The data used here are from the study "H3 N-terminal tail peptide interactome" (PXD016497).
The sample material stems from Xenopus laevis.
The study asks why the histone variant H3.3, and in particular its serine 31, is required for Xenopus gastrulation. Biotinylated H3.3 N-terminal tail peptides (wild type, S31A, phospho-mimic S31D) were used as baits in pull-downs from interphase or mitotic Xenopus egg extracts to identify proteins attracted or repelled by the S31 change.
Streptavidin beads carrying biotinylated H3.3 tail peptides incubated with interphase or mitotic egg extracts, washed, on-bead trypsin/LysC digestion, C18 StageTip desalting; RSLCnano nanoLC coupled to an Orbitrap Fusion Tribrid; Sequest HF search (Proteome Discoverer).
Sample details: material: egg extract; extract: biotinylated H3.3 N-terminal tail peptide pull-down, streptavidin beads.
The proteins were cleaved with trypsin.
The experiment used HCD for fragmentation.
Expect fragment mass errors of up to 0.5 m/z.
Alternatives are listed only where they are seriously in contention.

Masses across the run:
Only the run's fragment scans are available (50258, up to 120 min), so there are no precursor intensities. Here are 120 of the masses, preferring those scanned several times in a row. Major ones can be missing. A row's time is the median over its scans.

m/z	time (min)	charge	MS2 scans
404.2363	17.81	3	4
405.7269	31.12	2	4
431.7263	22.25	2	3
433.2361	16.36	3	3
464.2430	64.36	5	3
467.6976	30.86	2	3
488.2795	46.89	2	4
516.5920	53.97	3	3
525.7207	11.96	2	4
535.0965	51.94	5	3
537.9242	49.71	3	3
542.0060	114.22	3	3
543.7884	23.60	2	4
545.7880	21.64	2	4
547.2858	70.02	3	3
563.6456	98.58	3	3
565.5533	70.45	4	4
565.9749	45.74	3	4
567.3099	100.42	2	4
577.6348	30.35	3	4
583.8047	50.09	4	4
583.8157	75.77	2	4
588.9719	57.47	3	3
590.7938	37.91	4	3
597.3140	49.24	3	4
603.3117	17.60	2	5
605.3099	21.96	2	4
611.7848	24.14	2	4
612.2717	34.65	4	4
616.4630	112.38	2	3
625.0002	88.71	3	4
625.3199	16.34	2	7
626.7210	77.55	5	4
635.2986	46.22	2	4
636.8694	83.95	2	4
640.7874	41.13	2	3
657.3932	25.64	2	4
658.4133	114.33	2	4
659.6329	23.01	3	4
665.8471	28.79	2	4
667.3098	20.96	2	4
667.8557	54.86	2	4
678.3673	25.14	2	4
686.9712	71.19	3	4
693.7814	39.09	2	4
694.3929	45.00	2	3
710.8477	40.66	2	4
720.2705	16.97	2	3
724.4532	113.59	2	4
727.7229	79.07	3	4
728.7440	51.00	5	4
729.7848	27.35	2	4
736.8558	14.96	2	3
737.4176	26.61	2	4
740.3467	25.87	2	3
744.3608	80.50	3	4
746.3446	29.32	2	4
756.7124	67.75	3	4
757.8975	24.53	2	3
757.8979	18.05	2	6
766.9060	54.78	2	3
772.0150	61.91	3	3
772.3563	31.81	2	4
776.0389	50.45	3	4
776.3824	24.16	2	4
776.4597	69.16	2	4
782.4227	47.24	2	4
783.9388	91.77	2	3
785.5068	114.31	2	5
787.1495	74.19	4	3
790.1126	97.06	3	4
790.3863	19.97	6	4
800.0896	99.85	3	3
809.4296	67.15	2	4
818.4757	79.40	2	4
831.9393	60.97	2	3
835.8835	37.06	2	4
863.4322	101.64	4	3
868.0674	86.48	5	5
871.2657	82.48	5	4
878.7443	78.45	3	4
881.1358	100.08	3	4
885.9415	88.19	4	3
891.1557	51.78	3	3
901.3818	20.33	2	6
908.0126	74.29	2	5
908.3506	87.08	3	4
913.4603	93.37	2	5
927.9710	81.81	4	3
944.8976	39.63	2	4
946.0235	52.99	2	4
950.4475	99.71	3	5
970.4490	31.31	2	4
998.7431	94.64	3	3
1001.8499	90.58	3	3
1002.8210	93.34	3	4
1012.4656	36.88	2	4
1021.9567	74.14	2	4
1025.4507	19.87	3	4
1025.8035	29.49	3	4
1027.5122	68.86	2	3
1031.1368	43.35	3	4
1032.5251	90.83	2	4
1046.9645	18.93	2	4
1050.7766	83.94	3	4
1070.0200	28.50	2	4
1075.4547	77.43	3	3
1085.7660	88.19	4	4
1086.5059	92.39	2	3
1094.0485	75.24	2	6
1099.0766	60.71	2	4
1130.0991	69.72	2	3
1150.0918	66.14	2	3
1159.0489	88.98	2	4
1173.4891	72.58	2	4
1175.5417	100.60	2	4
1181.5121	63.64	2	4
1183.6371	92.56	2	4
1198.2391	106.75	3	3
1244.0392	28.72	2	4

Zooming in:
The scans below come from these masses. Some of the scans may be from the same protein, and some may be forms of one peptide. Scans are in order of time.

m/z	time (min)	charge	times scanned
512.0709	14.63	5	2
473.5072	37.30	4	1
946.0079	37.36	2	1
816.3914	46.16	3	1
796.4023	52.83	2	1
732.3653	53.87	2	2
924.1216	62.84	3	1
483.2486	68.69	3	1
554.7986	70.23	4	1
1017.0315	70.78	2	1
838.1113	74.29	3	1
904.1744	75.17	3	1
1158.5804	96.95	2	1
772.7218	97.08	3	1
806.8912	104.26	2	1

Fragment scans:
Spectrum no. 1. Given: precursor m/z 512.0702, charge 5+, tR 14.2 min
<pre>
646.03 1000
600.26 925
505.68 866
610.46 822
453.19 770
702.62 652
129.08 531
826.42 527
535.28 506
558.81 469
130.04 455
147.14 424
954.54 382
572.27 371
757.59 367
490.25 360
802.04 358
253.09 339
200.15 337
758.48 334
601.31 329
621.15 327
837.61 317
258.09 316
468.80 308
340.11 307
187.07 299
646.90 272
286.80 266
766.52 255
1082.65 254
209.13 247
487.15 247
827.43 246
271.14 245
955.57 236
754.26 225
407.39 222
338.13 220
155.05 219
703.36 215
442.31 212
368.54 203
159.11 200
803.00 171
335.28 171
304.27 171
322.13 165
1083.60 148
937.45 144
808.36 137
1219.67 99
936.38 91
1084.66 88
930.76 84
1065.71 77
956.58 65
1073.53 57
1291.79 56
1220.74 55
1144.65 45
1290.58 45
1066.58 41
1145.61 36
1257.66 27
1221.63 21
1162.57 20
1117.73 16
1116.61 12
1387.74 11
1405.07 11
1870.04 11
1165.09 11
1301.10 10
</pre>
Fragment ions:
y1 +K 147.14
y7 826.42
y8 +K 954.54
y9 +Q 1082.65
y10 +H 1219.67
y11 +A 1290.58
y11^2 646.03
y12^2 +I 702.62
y12^3 468.80
y13^2 +Q 766.52
y15^2 +AA 837.61
y15^3 558.81
y17^2 +GE 930.76
b3 +LSH 338.13
b4 +D 453.19
b5 +F 600.26
b7 +PG 754.26
b8^2 +E 442.31
y1-H2O 129.08
y2-H2O 258.09
y7-H2O 808.36
y9-NH3 1065.71
y13-H2O^2 757.59
b9-H2O 936.38
y14^3 or b15^3 535.28
y10^2 or b17^3 610.46
b15^2 or y14^2 802.04
y8-NH3 or b9-NH3 937.45
b5 M+1 601.31
y7 M+1 827.43
y8 M+1 955.57
y9-NH3 M+1 1066.58
y9 M+1 1083.60
y10 M+1 1220.74
Suggested sequence: LSHDFPGEAAQIAHQKPRPTVEK [almost certain, 99%]
Source protein: Death-associated protein-like 1.L (dapl1.L, A3KMT2) (or a close relative)

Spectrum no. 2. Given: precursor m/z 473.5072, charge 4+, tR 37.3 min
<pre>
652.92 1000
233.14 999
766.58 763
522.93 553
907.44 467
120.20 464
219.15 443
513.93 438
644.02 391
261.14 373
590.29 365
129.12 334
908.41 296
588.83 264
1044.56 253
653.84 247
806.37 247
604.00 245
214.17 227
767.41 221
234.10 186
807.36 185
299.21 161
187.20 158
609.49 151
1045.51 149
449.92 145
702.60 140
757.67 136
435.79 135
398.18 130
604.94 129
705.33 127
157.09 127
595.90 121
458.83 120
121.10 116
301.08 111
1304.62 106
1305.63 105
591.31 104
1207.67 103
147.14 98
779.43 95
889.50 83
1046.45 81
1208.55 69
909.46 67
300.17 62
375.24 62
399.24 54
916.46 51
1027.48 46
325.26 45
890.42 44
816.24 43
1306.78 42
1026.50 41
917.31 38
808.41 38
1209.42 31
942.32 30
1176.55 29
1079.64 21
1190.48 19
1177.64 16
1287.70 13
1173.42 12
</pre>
Fragment ions:
y1 +K 147.14
y5 590.29
y6 +D 705.33
y7 +T 806.37
y8 +T 907.44
y9 +H 1044.56
y9^2 522.93
y10 +Y 1207.67
y11 +P 1304.62
y11^2 652.92
y11^3 435.79
y14^2 +GGL 766.58
y16^2 +FV 889.50
b2 +IF 261.14
y1-H2O 129.12
y3-H2O 398.18
y9-H2O 1026.50
y9-NH3 1027.48
y9-H2O^2 513.93
y11-H2O^2 644.02
a2 233.14
immonium F 120.20
y5 M+1 591.31
y8 M+1 908.41
y9 M+1 1045.51
y10 M+1 1208.55
y11 M+1 1305.63
Suggested sequence: IFVGGLPYHTTDSSLRK [almost certain, 99%]
Source protein: RNA-binding protein 24-A (rbm24-a, Q6GQD3) (or a close relative)

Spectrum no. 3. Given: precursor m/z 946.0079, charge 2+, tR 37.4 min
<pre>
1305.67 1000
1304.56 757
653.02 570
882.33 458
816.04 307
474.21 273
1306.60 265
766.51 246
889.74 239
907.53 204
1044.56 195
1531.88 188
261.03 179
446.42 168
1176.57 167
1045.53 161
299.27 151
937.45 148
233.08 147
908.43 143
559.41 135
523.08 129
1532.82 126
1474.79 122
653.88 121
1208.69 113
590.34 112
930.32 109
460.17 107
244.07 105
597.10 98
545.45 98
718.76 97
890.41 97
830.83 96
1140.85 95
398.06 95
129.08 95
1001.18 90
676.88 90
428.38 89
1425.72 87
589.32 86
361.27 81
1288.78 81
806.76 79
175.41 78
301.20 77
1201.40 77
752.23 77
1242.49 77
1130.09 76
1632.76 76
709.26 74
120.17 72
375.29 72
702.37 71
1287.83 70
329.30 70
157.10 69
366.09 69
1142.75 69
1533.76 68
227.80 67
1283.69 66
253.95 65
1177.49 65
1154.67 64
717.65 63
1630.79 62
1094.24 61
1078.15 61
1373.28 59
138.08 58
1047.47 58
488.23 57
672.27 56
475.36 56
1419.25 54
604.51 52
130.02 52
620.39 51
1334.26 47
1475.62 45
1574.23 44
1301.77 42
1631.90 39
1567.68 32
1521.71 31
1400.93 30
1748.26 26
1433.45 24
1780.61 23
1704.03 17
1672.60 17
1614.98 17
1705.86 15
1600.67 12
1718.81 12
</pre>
The same neutral mass as scan 2, at another charge and at about the same time. The peaks in common include that scan's y5, y8, y9, y9^2, y11, y11^2, y14^2 and y16^2.
Fragment ions:
y5 590.34
y8 +TTD 907.53
y9 +H 1044.56
y9^2 523.08
y10^2 +Y 604.51
y11 +P 1304.56
y11^2 653.02
y13 +GL 1474.79
y14 +G 1531.88
y14^2 766.51
y15 +V 1630.79
y15^2 816.04
y16^2 +F 889.74
b2 +IF 261.03
b5 +VGG 474.21
b12 1301.77
y1-H2O 129.08
y8-NH3 890.41
b12-H2O 1283.69
a2 233.08
a5 446.42
a6 559.41
immonium F 120.17
b5 M+1 475.36
y8 M+1 908.43
y9 M+1 1045.53
y14 M+1 1532.82
y15 M+1 1631.90
Suggested sequence: IFVGGLPYHTTDSSLRK [almost certain, 99%]
Source protein: RNA-binding protein 24-A (rbm24-a, Q6GQD3) (or a close relative)

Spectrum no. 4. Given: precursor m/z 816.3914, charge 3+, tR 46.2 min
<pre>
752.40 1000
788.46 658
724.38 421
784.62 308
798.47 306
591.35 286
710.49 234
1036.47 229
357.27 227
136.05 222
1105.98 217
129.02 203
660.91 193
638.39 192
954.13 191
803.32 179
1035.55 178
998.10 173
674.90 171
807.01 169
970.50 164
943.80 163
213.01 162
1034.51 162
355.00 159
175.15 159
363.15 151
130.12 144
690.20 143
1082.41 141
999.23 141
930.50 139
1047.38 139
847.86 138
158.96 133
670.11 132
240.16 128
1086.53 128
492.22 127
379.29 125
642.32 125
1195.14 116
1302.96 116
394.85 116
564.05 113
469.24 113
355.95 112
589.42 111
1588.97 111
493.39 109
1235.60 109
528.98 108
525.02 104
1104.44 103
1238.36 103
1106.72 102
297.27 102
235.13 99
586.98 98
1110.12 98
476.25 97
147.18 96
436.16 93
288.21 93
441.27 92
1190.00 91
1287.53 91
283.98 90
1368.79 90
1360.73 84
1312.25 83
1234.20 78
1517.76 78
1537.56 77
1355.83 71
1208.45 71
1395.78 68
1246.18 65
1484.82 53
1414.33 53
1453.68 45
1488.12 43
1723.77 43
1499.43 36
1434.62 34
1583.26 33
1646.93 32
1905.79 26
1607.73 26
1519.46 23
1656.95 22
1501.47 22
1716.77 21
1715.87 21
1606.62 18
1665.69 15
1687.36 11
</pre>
Fragment ions:
y1 +K 147.18
y3 +CE 379.29
y4 +I 492.22
y5 +V 591.35
y9 1034.51
y15^2 847.86
b4 469.24
b4^2 235.13
b5^2 +P 283.98
b7 +VS 752.40
b9 +FA 970.50
y8-NH3 930.50
a7 724.38
a4 or b8-H2O^2 441.27
Suggested sequence: TETHPVSFANQEASQEVVICEK picked at isotope +1 [almost certain, 99%]
Source protein: UBX domain-containing protein (XELAEV_18046471mg, A0A974BTC9)

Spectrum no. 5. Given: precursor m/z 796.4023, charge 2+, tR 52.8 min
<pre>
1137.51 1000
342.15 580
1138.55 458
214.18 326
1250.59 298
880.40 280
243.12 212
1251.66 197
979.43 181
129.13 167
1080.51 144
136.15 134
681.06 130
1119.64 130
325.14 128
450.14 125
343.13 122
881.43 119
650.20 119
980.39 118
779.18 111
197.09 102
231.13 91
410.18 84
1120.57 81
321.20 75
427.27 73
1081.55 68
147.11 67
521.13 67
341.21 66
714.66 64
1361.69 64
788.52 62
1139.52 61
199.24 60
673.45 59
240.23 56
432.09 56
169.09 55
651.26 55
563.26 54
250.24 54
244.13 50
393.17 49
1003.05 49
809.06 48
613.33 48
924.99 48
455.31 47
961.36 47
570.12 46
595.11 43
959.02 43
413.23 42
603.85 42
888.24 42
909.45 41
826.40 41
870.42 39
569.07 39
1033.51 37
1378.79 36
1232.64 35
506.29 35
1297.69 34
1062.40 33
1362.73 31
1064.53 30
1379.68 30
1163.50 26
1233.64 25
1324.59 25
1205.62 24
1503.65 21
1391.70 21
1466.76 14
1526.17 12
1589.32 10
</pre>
Fragment ions:
y1 +K 147.11
y2 +C 250.24
y3 +A 321.20
y4 +E 450.14
y5 +L 563.26
y6 +S 650.20
y7 +E 779.18
y8 +T 880.40
y9 +V 979.43
y10 +T 1080.51
y11 +G 1137.51
y12 +I 1250.59
y13 +Q 1378.79
b2 +VN 214.18
b3 +Q 342.15
b4 +I 455.31
b6 +GT 613.33
y1-H2O 129.13
y9-H2O 961.36
y10-H2O 1062.40
y12-H2O 1232.64
y13-NH3 1361.69
y13-H2O^2 681.06
b2-NH3 197.09
b3-NH3 325.14
b13-H2O 1324.59
a4 427.27
y6 M+1 651.26
y8 M+1 881.43
y9 M+1 980.39
y10 M+1 1081.55
y11 M+1 1138.55
y12 M+1 1251.66
y13-NH3 M+1 1362.73
y13 M+1 1379.68
Suggested sequence: VNQIGTVTESLEACK [almost certain, 99%]
Source protein: Alpha-enolase (eno1, P08734)

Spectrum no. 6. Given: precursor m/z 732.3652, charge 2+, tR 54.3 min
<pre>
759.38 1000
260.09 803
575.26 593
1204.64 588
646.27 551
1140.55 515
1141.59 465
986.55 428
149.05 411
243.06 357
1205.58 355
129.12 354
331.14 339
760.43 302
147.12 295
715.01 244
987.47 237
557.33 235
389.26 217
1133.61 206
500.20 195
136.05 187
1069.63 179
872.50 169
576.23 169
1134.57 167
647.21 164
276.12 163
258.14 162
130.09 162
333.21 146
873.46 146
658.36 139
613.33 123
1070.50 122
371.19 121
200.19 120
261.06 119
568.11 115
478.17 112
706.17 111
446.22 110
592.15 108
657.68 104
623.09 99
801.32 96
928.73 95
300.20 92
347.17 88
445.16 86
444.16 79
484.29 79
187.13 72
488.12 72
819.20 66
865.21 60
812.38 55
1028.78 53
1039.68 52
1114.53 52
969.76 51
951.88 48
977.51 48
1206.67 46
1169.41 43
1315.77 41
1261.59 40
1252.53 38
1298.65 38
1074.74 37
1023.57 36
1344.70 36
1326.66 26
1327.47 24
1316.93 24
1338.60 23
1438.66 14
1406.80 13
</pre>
Fragment ions:
y1 +K 147.12
y2 +E 276.12
y3 +L 389.26
y5 +GE 575.26
y6 +A 646.27
y7 +L 759.38
y8 +I 872.50
y9 +N 986.55
y10 +M[Oxidation] 1133.61
y11 +A 1204.64
b2 +MQ 260.09
b3 +A 331.14
b4 +M[Oxidation] 478.17
b5 +N 592.15
y1-H2O 129.12
y2-H2O 258.14
y4-H2O 500.20
y5-H2O 557.33
y12-NH3 1315.77
b2-NH3 243.06
b7-NH3 801.32
y3-H2O or y7-H2O^2 371.19
y5 M+1 576.23
y6 M+1 647.21
y7 M+1 760.43
y9 M+1 987.47
y10 M+1 1134.57
y11 M+1 1205.58
y12-NH3 M+1 1316.93
Suggested sequence: MQAM[Oxidation]NILAGELEK [almost certain, 99%]
Source protein: Death-associated protein-like 1.L (dapl1.L, A3KMT2) (or a close relative)

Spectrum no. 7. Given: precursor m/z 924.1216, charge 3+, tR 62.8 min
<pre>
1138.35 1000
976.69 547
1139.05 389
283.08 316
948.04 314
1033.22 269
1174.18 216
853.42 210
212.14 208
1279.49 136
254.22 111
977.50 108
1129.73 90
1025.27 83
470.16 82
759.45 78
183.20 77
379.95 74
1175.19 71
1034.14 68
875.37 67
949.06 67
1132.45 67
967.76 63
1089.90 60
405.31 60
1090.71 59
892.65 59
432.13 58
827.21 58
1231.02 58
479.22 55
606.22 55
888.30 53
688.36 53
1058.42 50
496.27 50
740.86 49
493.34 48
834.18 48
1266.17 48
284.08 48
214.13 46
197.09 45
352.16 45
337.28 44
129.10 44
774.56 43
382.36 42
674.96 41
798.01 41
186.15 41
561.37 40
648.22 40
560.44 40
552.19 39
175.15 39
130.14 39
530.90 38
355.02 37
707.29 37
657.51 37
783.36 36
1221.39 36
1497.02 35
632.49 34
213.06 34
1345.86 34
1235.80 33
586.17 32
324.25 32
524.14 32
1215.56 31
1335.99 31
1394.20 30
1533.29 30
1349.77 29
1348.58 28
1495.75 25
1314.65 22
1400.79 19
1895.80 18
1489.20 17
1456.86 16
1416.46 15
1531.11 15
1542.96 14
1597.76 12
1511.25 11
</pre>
Fragment ions:
y1 +R 175.15
y4 +GAE 432.13
y5 +Q 560.44
y9 1132.45
y11 +SE 1348.58
y11^2 674.96
y12 +F 1495.75
y16^2 948.04
y17^2 +G 976.69
y20^2 +PIL 1138.35
y23^2 +PNA 1279.49
y23^3 853.42
b2 +VN 214.13
b5 +PNA 496.27
b2-NH3 197.09
b5-NH3 479.22
a2 186.15
a3 283.08
y18^2 or b19-H2O^2 1033.22
y11 M+1 1349.77
Suggested sequence: VNPNAPILGPSNTFSEWEEKQGAER [almost certain, 99%]
Source protein: UBX domain-containing protein (XELAEV_18046471mg, A0A974BTC9)

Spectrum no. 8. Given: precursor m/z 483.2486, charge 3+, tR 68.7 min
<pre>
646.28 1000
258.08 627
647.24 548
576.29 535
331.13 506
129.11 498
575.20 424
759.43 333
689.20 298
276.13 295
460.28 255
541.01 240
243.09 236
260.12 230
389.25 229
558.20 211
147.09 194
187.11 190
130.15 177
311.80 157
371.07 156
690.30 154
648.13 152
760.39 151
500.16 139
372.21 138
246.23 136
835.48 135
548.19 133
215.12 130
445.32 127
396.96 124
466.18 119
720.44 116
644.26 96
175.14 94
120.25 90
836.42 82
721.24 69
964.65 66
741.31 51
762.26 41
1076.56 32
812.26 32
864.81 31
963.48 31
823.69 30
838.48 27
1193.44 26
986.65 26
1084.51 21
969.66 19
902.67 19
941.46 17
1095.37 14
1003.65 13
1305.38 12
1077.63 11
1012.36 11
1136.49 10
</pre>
Against scan 6, this peptide measures about 15.99 Da lighter. Recurring here: that scan's b3, y1, y2, y3, y5, y6, y7 and y9. Shifted by that mass: scan 6's b5 to 576.29.
Fragment ions:
y1 +K 147.09
y2 +E 276.13
y3 +L 389.25
y5 +GE 575.20
y6 +A 646.28
y7 +L 759.43
y9 +NI 986.65
b2 +MQ 260.12
b3 +A 331.13
b5 +MN 576.29
b6 +I 689.20
b9^2 +LAG 466.18
y1-H2O 129.11
y2-H2O 258.08
y4-H2O 500.16
y7-H2O 741.31
b2-NH3 243.09
b5-H2O 558.20
a5 548.19
y6 M+1 647.24
b6 M+1 690.30
y7 M+1 760.39
Suggested sequence: MQAMNILAGELEK [almost certain, 99%]
Source protein: Death-associated protein-like 1.L (dapl1.L, A3KMT2) (or a close relative)

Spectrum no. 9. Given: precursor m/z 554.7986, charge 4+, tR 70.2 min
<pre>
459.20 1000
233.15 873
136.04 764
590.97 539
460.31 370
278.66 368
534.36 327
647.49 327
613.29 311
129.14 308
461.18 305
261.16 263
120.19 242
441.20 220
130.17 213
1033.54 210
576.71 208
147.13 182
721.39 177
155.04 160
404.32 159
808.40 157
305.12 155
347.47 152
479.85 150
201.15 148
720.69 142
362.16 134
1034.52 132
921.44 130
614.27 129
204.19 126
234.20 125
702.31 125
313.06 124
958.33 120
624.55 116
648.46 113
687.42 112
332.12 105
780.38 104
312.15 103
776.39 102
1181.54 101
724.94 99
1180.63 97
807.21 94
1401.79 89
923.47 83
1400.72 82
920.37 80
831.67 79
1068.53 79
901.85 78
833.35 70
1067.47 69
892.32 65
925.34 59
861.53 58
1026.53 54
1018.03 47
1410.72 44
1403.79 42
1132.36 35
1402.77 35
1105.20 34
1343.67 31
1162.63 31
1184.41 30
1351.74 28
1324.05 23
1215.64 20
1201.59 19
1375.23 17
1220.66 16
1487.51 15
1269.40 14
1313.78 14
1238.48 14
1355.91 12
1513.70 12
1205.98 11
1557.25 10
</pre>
Fragment ions:
y1 +K 147.13
y2 +G 204.19
y3 +T 305.12
y4 +G 362.16
y5 +P 459.20
y6^2 +P 278.66
y7 +G 613.29
y8 +Y 776.39
y9 +F 923.47
b2 +FI 261.16
b7 833.35
b9 +PH 1067.47
b9^2 534.36
b10 +L 1180.63
b10^2 590.97
b11^2 +L 647.49
b12^2 +F 721.39
y1-H2O 129.14
y5-H2O 441.20
y16-H2O^2 861.53
b6-H2O 702.31
b10-H2O 1162.63
a2 233.15
immonium Y 136.04
y5 M+1 460.31
y7 M+1 614.27
Suggested sequence: FISEDKLPHLLFYGPPGTGK [almost certain, 99%]
Source protein: Activator 1 subunit 5 (rfc5.S, Q6GQ59)

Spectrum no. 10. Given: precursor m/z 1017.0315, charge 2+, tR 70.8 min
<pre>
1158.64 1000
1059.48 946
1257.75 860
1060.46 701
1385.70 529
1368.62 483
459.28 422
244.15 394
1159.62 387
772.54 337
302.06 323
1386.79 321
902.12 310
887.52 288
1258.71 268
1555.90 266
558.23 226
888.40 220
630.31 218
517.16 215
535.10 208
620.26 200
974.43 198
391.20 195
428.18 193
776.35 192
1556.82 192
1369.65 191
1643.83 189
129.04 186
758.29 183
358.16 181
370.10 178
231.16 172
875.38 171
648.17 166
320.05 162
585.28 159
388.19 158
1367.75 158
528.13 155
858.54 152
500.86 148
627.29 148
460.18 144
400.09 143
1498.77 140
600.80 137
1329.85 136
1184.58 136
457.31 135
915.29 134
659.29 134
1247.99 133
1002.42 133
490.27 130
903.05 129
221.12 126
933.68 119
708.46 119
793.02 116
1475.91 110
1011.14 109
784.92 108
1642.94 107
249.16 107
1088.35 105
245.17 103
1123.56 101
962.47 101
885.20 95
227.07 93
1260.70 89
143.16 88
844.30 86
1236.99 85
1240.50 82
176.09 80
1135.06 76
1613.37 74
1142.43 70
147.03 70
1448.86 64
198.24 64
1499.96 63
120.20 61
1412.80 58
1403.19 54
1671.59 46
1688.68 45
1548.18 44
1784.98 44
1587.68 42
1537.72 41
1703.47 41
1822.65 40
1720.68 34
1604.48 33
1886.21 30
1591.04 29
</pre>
Fragment ions:
y1 +K 147.03
y2 +P 244.15
y3 +N 358.16
y4 +T 459.28
y5 +V 558.23
y6 +T 659.29
y7 +L 772.54
y8 +D 887.52
y9 +D 1002.42
y10 +G 1059.48
y11 +V 1158.64
y12 +V 1257.75
y13 +Q 1385.70
y14 +I 1498.77
y15 +G 1555.90
y16 +S 1642.94
y18 +AA 1784.98
y19 +T 1886.21
b2 +FT 249.16
b3 +A 320.05
b4 +A 391.20
b6 +SG 535.10
b7 +I 648.17
b8 +Q 776.35
b9 +V 875.38
b10 +V 974.43
b15 1475.91
y1-H2O 129.04
y2-NH3 227.07
y13-H2O 1367.75
y15-H2O 1537.72
b2-H2O 231.16
b3-H2O 302.06
b6-H2O 517.16
b7-H2O 630.31
b8-H2O 758.29
b9-NH3 858.54
a2 221.12
a7 620.26
y10 M+1 1060.46
y11 M+1 1159.62
y12 M+1 1258.71
y13 M+1 1386.79
y14 M+1 1499.96
Suggested sequence: FTAASGIQVVGDDLTVTNPK [almost certain, 98%]
Source protein: Alpha-enolase (eno1, P08734)

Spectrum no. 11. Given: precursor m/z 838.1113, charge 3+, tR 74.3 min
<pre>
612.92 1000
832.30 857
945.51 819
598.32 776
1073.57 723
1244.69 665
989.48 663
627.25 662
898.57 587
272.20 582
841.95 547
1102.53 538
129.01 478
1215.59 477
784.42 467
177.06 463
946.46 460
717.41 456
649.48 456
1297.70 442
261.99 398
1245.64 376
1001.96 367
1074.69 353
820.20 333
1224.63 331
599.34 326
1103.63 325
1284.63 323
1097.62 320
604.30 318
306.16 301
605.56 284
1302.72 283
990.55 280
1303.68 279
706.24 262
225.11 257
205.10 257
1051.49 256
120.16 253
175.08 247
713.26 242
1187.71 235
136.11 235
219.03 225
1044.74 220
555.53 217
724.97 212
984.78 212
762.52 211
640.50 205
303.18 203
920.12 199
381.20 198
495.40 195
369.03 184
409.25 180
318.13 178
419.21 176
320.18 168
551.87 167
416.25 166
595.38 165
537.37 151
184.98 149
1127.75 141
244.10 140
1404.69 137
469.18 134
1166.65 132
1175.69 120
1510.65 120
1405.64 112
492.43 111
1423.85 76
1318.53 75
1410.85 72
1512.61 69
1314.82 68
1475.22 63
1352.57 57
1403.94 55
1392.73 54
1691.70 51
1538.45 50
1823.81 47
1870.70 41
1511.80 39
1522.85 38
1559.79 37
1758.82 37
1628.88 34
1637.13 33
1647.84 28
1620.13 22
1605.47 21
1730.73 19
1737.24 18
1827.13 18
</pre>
Fragment ions:
y1 +R 175.08
y2 +Q 303.18
y3 +I 416.25
y5 +ST 604.30
y6 +L 717.41
y8 +DI 945.51
y9 +Q 1073.57
y9^2 537.37
y11 +SH 1297.70
y11^2 649.48
y12 +I 1410.85
y12^2 706.24
y13^2 +L 762.52
y14^2 +D 820.20
y17^2 +TLD 984.78
b2 +YR 320.18
b8 989.48
b8^2 495.40
b9 +L 1102.53
b9^2 551.87
b10 +I 1215.59
b11 +S 1302.72
b13^2 +HQ 784.42
b14^2 +D 841.95
b15^2 +I 898.57
y11-H2O^2 640.50
y12-H2O 1392.73
b11-H2O 1284.63
parent-H2O^3 832.30
immonium Y 136.11
y8 M+1 946.46
b8 M+1 990.55
y9 M+1 1074.69
b9 M+1 1103.63
b11 M+1 1303.68
Suggested sequence: YRPQTLDDLISHQDILSTIQR [almost certain, 99%]
Source protein: a variant or close relative of Activator 1 subunit 5 (rfc5.S, Q6GQ59)

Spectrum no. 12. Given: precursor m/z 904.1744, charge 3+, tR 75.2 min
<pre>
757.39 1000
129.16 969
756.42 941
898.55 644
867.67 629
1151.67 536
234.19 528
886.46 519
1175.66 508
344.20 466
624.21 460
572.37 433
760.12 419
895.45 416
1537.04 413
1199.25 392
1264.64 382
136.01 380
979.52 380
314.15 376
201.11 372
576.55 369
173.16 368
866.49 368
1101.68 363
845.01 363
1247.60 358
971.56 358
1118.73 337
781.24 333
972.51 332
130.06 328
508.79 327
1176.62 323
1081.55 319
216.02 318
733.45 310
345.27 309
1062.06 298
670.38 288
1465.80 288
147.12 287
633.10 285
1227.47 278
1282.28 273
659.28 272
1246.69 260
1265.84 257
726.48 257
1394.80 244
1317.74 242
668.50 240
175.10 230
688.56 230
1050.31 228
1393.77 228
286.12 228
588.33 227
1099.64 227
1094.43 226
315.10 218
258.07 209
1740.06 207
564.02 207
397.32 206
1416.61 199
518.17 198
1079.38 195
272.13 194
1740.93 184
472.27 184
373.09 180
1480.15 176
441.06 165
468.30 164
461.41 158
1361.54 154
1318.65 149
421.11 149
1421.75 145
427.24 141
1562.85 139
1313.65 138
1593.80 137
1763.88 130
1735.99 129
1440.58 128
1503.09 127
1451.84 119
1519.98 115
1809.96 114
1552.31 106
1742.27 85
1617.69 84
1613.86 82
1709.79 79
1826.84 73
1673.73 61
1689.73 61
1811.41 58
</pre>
Fragment ions:
y1 +K 147.12
y2 +S 234.19
y5 +PIQ 572.37
y7 +PS 756.42
y9 +SK 971.56
y11 +GF 1175.66
y11^2 588.33
y12 +A 1246.69
y13 +A 1317.74
y23^2 1199.25
b2 +SL 201.11
b3 +L 314.15
b4 +L 427.24
b6 +SR 670.38
b9 +PVL 979.52
b11 +DG 1151.67
b11^2 576.55
b12 +L 1264.64
b12^2 633.10
b13 +E 1393.77
b17 1740.06
b18 +S 1826.84
y1-H2O 129.16
b13-H2O^2 688.56
b18-NH3 1809.96
a2 173.16
a3 286.12
y6 or y13^2 659.28
b8 or y17^2 866.49
b22^2 or y10 1118.73
parent-H2O^3 898.55
y11 M+1 1176.62
y13 M+1 1318.65
b13 M+1 1394.80
b17 M+1 1740.93
Suggested sequence: SLLLSRPVLDGLEAAGFSKPSPIQSK [almost certain, 99%]
Source protein: RNA helicase (ddx20.L, A0A1L8HF67)

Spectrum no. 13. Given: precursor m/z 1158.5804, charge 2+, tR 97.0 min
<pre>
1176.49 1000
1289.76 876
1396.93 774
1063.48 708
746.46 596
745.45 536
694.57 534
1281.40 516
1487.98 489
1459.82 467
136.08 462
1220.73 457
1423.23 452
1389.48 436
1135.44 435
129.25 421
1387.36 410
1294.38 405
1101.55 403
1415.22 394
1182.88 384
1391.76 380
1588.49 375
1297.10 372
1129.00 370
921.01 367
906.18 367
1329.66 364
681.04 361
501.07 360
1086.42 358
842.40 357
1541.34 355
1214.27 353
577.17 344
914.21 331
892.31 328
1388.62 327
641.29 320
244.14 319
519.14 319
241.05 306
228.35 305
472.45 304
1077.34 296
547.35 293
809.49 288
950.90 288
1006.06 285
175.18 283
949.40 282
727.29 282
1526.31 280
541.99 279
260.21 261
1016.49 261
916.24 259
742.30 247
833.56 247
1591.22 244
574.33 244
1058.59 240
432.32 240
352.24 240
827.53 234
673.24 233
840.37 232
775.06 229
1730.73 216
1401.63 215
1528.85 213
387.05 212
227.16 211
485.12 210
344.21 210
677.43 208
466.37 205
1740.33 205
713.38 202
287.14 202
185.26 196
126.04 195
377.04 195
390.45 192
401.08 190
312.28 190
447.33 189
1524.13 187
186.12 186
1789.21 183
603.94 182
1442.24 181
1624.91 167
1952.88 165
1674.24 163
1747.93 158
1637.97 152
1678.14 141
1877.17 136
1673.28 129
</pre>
Fragment ions:
y1 +R 175.18
y4 +GLS 432.32
y5 +S 519.14
y7 +PE 745.45
y8 +F 892.31
y9 +G 949.40
y10 +N 1063.48
y11 +L 1176.49
y12 +I 1289.76
y13 +V 1388.62
y14 +A 1459.82
y7-H2O 727.29
b5-H2O 547.35
b7-NH3 840.37
a3 260.21
immonium Y 136.08
Suggested sequence: TSVYNYEAVILNGFPESGLSR [almost certain, 99%]
Source protein: Vitellogenin-A1 (LOC108714181, A0A1L8GLM1)

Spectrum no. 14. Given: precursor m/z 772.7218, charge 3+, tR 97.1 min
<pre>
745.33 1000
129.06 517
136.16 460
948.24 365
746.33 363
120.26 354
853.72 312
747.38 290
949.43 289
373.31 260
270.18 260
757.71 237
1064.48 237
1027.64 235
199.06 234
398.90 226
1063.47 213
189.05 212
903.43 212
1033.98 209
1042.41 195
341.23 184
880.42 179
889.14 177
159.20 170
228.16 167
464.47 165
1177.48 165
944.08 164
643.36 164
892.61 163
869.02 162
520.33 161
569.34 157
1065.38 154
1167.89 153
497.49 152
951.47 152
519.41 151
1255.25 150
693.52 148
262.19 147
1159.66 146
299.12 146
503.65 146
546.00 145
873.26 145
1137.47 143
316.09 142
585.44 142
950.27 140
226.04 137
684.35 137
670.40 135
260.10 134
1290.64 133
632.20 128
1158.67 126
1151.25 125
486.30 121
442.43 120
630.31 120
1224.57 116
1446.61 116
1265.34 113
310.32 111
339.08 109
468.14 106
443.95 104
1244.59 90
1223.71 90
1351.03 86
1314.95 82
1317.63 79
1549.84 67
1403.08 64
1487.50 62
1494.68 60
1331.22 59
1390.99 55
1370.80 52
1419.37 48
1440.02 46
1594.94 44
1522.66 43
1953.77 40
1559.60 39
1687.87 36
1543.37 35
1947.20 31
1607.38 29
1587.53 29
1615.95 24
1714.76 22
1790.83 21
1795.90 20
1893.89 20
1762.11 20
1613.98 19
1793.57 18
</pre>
The same neutral mass as scan 13, at another charge and at about the same time. The peaks in common include that scan's y7, y9 and y10.
Fragment ions:
y2 +SR 262.19
y7 745.33
y7^2 373.31
y9 +GF 949.43
y10 +N 1063.47
y19^2 1064.48
b2 +TS 189.05
b4^2 +VY 226.04
b12^2 684.35
y6-H2O 630.31
y13-H2O 1370.80
b3-H2O 270.18
a3 or y5^2 260.10
immonium F 120.26
immonium Y 136.16
y7 M+1 746.33
y9 M+1 950.27
Suggested sequence: TSVYNYEAVILNGFPESGLSR [highly likely, 90%]
Source protein: Vitellogenin-A1 (LOC108714181, A0A1L8GLM1)

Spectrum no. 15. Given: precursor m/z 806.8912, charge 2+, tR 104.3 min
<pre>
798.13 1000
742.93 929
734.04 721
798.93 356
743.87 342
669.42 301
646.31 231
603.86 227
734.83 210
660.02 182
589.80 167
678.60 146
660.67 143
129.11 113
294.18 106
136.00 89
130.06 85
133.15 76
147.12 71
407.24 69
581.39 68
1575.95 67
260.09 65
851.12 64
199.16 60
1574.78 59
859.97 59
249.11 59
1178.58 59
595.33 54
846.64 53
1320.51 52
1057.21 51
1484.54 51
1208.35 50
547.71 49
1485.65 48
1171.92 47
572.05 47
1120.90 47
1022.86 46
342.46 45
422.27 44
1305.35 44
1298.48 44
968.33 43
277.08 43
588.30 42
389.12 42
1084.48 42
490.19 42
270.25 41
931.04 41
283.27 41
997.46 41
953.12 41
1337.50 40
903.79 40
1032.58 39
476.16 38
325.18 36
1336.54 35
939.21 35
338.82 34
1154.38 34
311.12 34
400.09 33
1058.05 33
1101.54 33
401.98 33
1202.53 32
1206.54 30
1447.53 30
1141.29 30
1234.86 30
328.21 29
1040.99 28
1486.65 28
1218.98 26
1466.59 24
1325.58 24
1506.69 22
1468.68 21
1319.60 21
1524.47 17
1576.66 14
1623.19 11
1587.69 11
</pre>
Fragment ions: none
Suggested sequence: not identified

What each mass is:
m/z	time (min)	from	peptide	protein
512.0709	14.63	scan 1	LSHDFPGEAAQIAHQKPRPTVEK	dapl1.L (or a close relative)
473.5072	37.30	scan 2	IFVGGLPYHTTDSSLRK	rbm24-a (or a close relative)
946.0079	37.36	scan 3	IFVGGLPYHTTDSSLRK	rbm24-a (or a close relative)
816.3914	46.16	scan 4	TETHPVSFANQEASQEVVICEK picked at isotope +1	UBX domain-containing protein (A0A974BTC9)
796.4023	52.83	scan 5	VNQIGTVTESLEACK	eno1
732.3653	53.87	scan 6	MQAM[Oxidation]NILAGELEK	dapl1.L (or a close relative)
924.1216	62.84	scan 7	VNPNAPILGPSNTFSEWEEKQGAER	UBX domain-containing protein (A0A974BTC9)
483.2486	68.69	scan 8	MQAMNILAGELEK	dapl1.L (or a close relative)
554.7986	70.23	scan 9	FISEDKLPHLLFYGPPGTGK	rfc5.S
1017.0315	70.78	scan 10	FTAASGIQVVGDDLTVTNPK	eno1
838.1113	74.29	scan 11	YRPQTLDDLISHQDILSTIQR	a variant or close relative of rfc5.S
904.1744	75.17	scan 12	SLLLSRPVLDGLEAAGFSKPSPIQSK	ddx20.L
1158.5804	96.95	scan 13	TSVYNYEAVILNGFPESGLSR	Vitellogenin-A1 (A0A1L8GLM1)
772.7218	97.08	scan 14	TSVYNYEAVILNGFPESGLSR	Vitellogenin-A1 (A0A1L8GLM1)
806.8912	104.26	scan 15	unlabelled	-

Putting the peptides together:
- Scans 1, 6 and 8: 2 peptides of Death-associated protein-like 1.L (dapl1.L, A3KMT2). These scans cover residues 62-97 of its 113 residues. Each could also come from a close relative.
- Scans 4 and 7: 2 peptides of UBX domain-containing protein (XELAEV_18046471mg, A0A974BTC9). These scans cover residues 190-211 and 234-258 of its 559 residues.
- Scans 5 and 10: 2 peptides of Alpha-enolase (eno1, P08734). These scans cover residues 307-326 and 344-358 of its 434 residues.
- Scans 9 and 11: 2 peptides of Activator 1 subunit 5 (rfc5.S, Q6GQ59) or of its close relatives.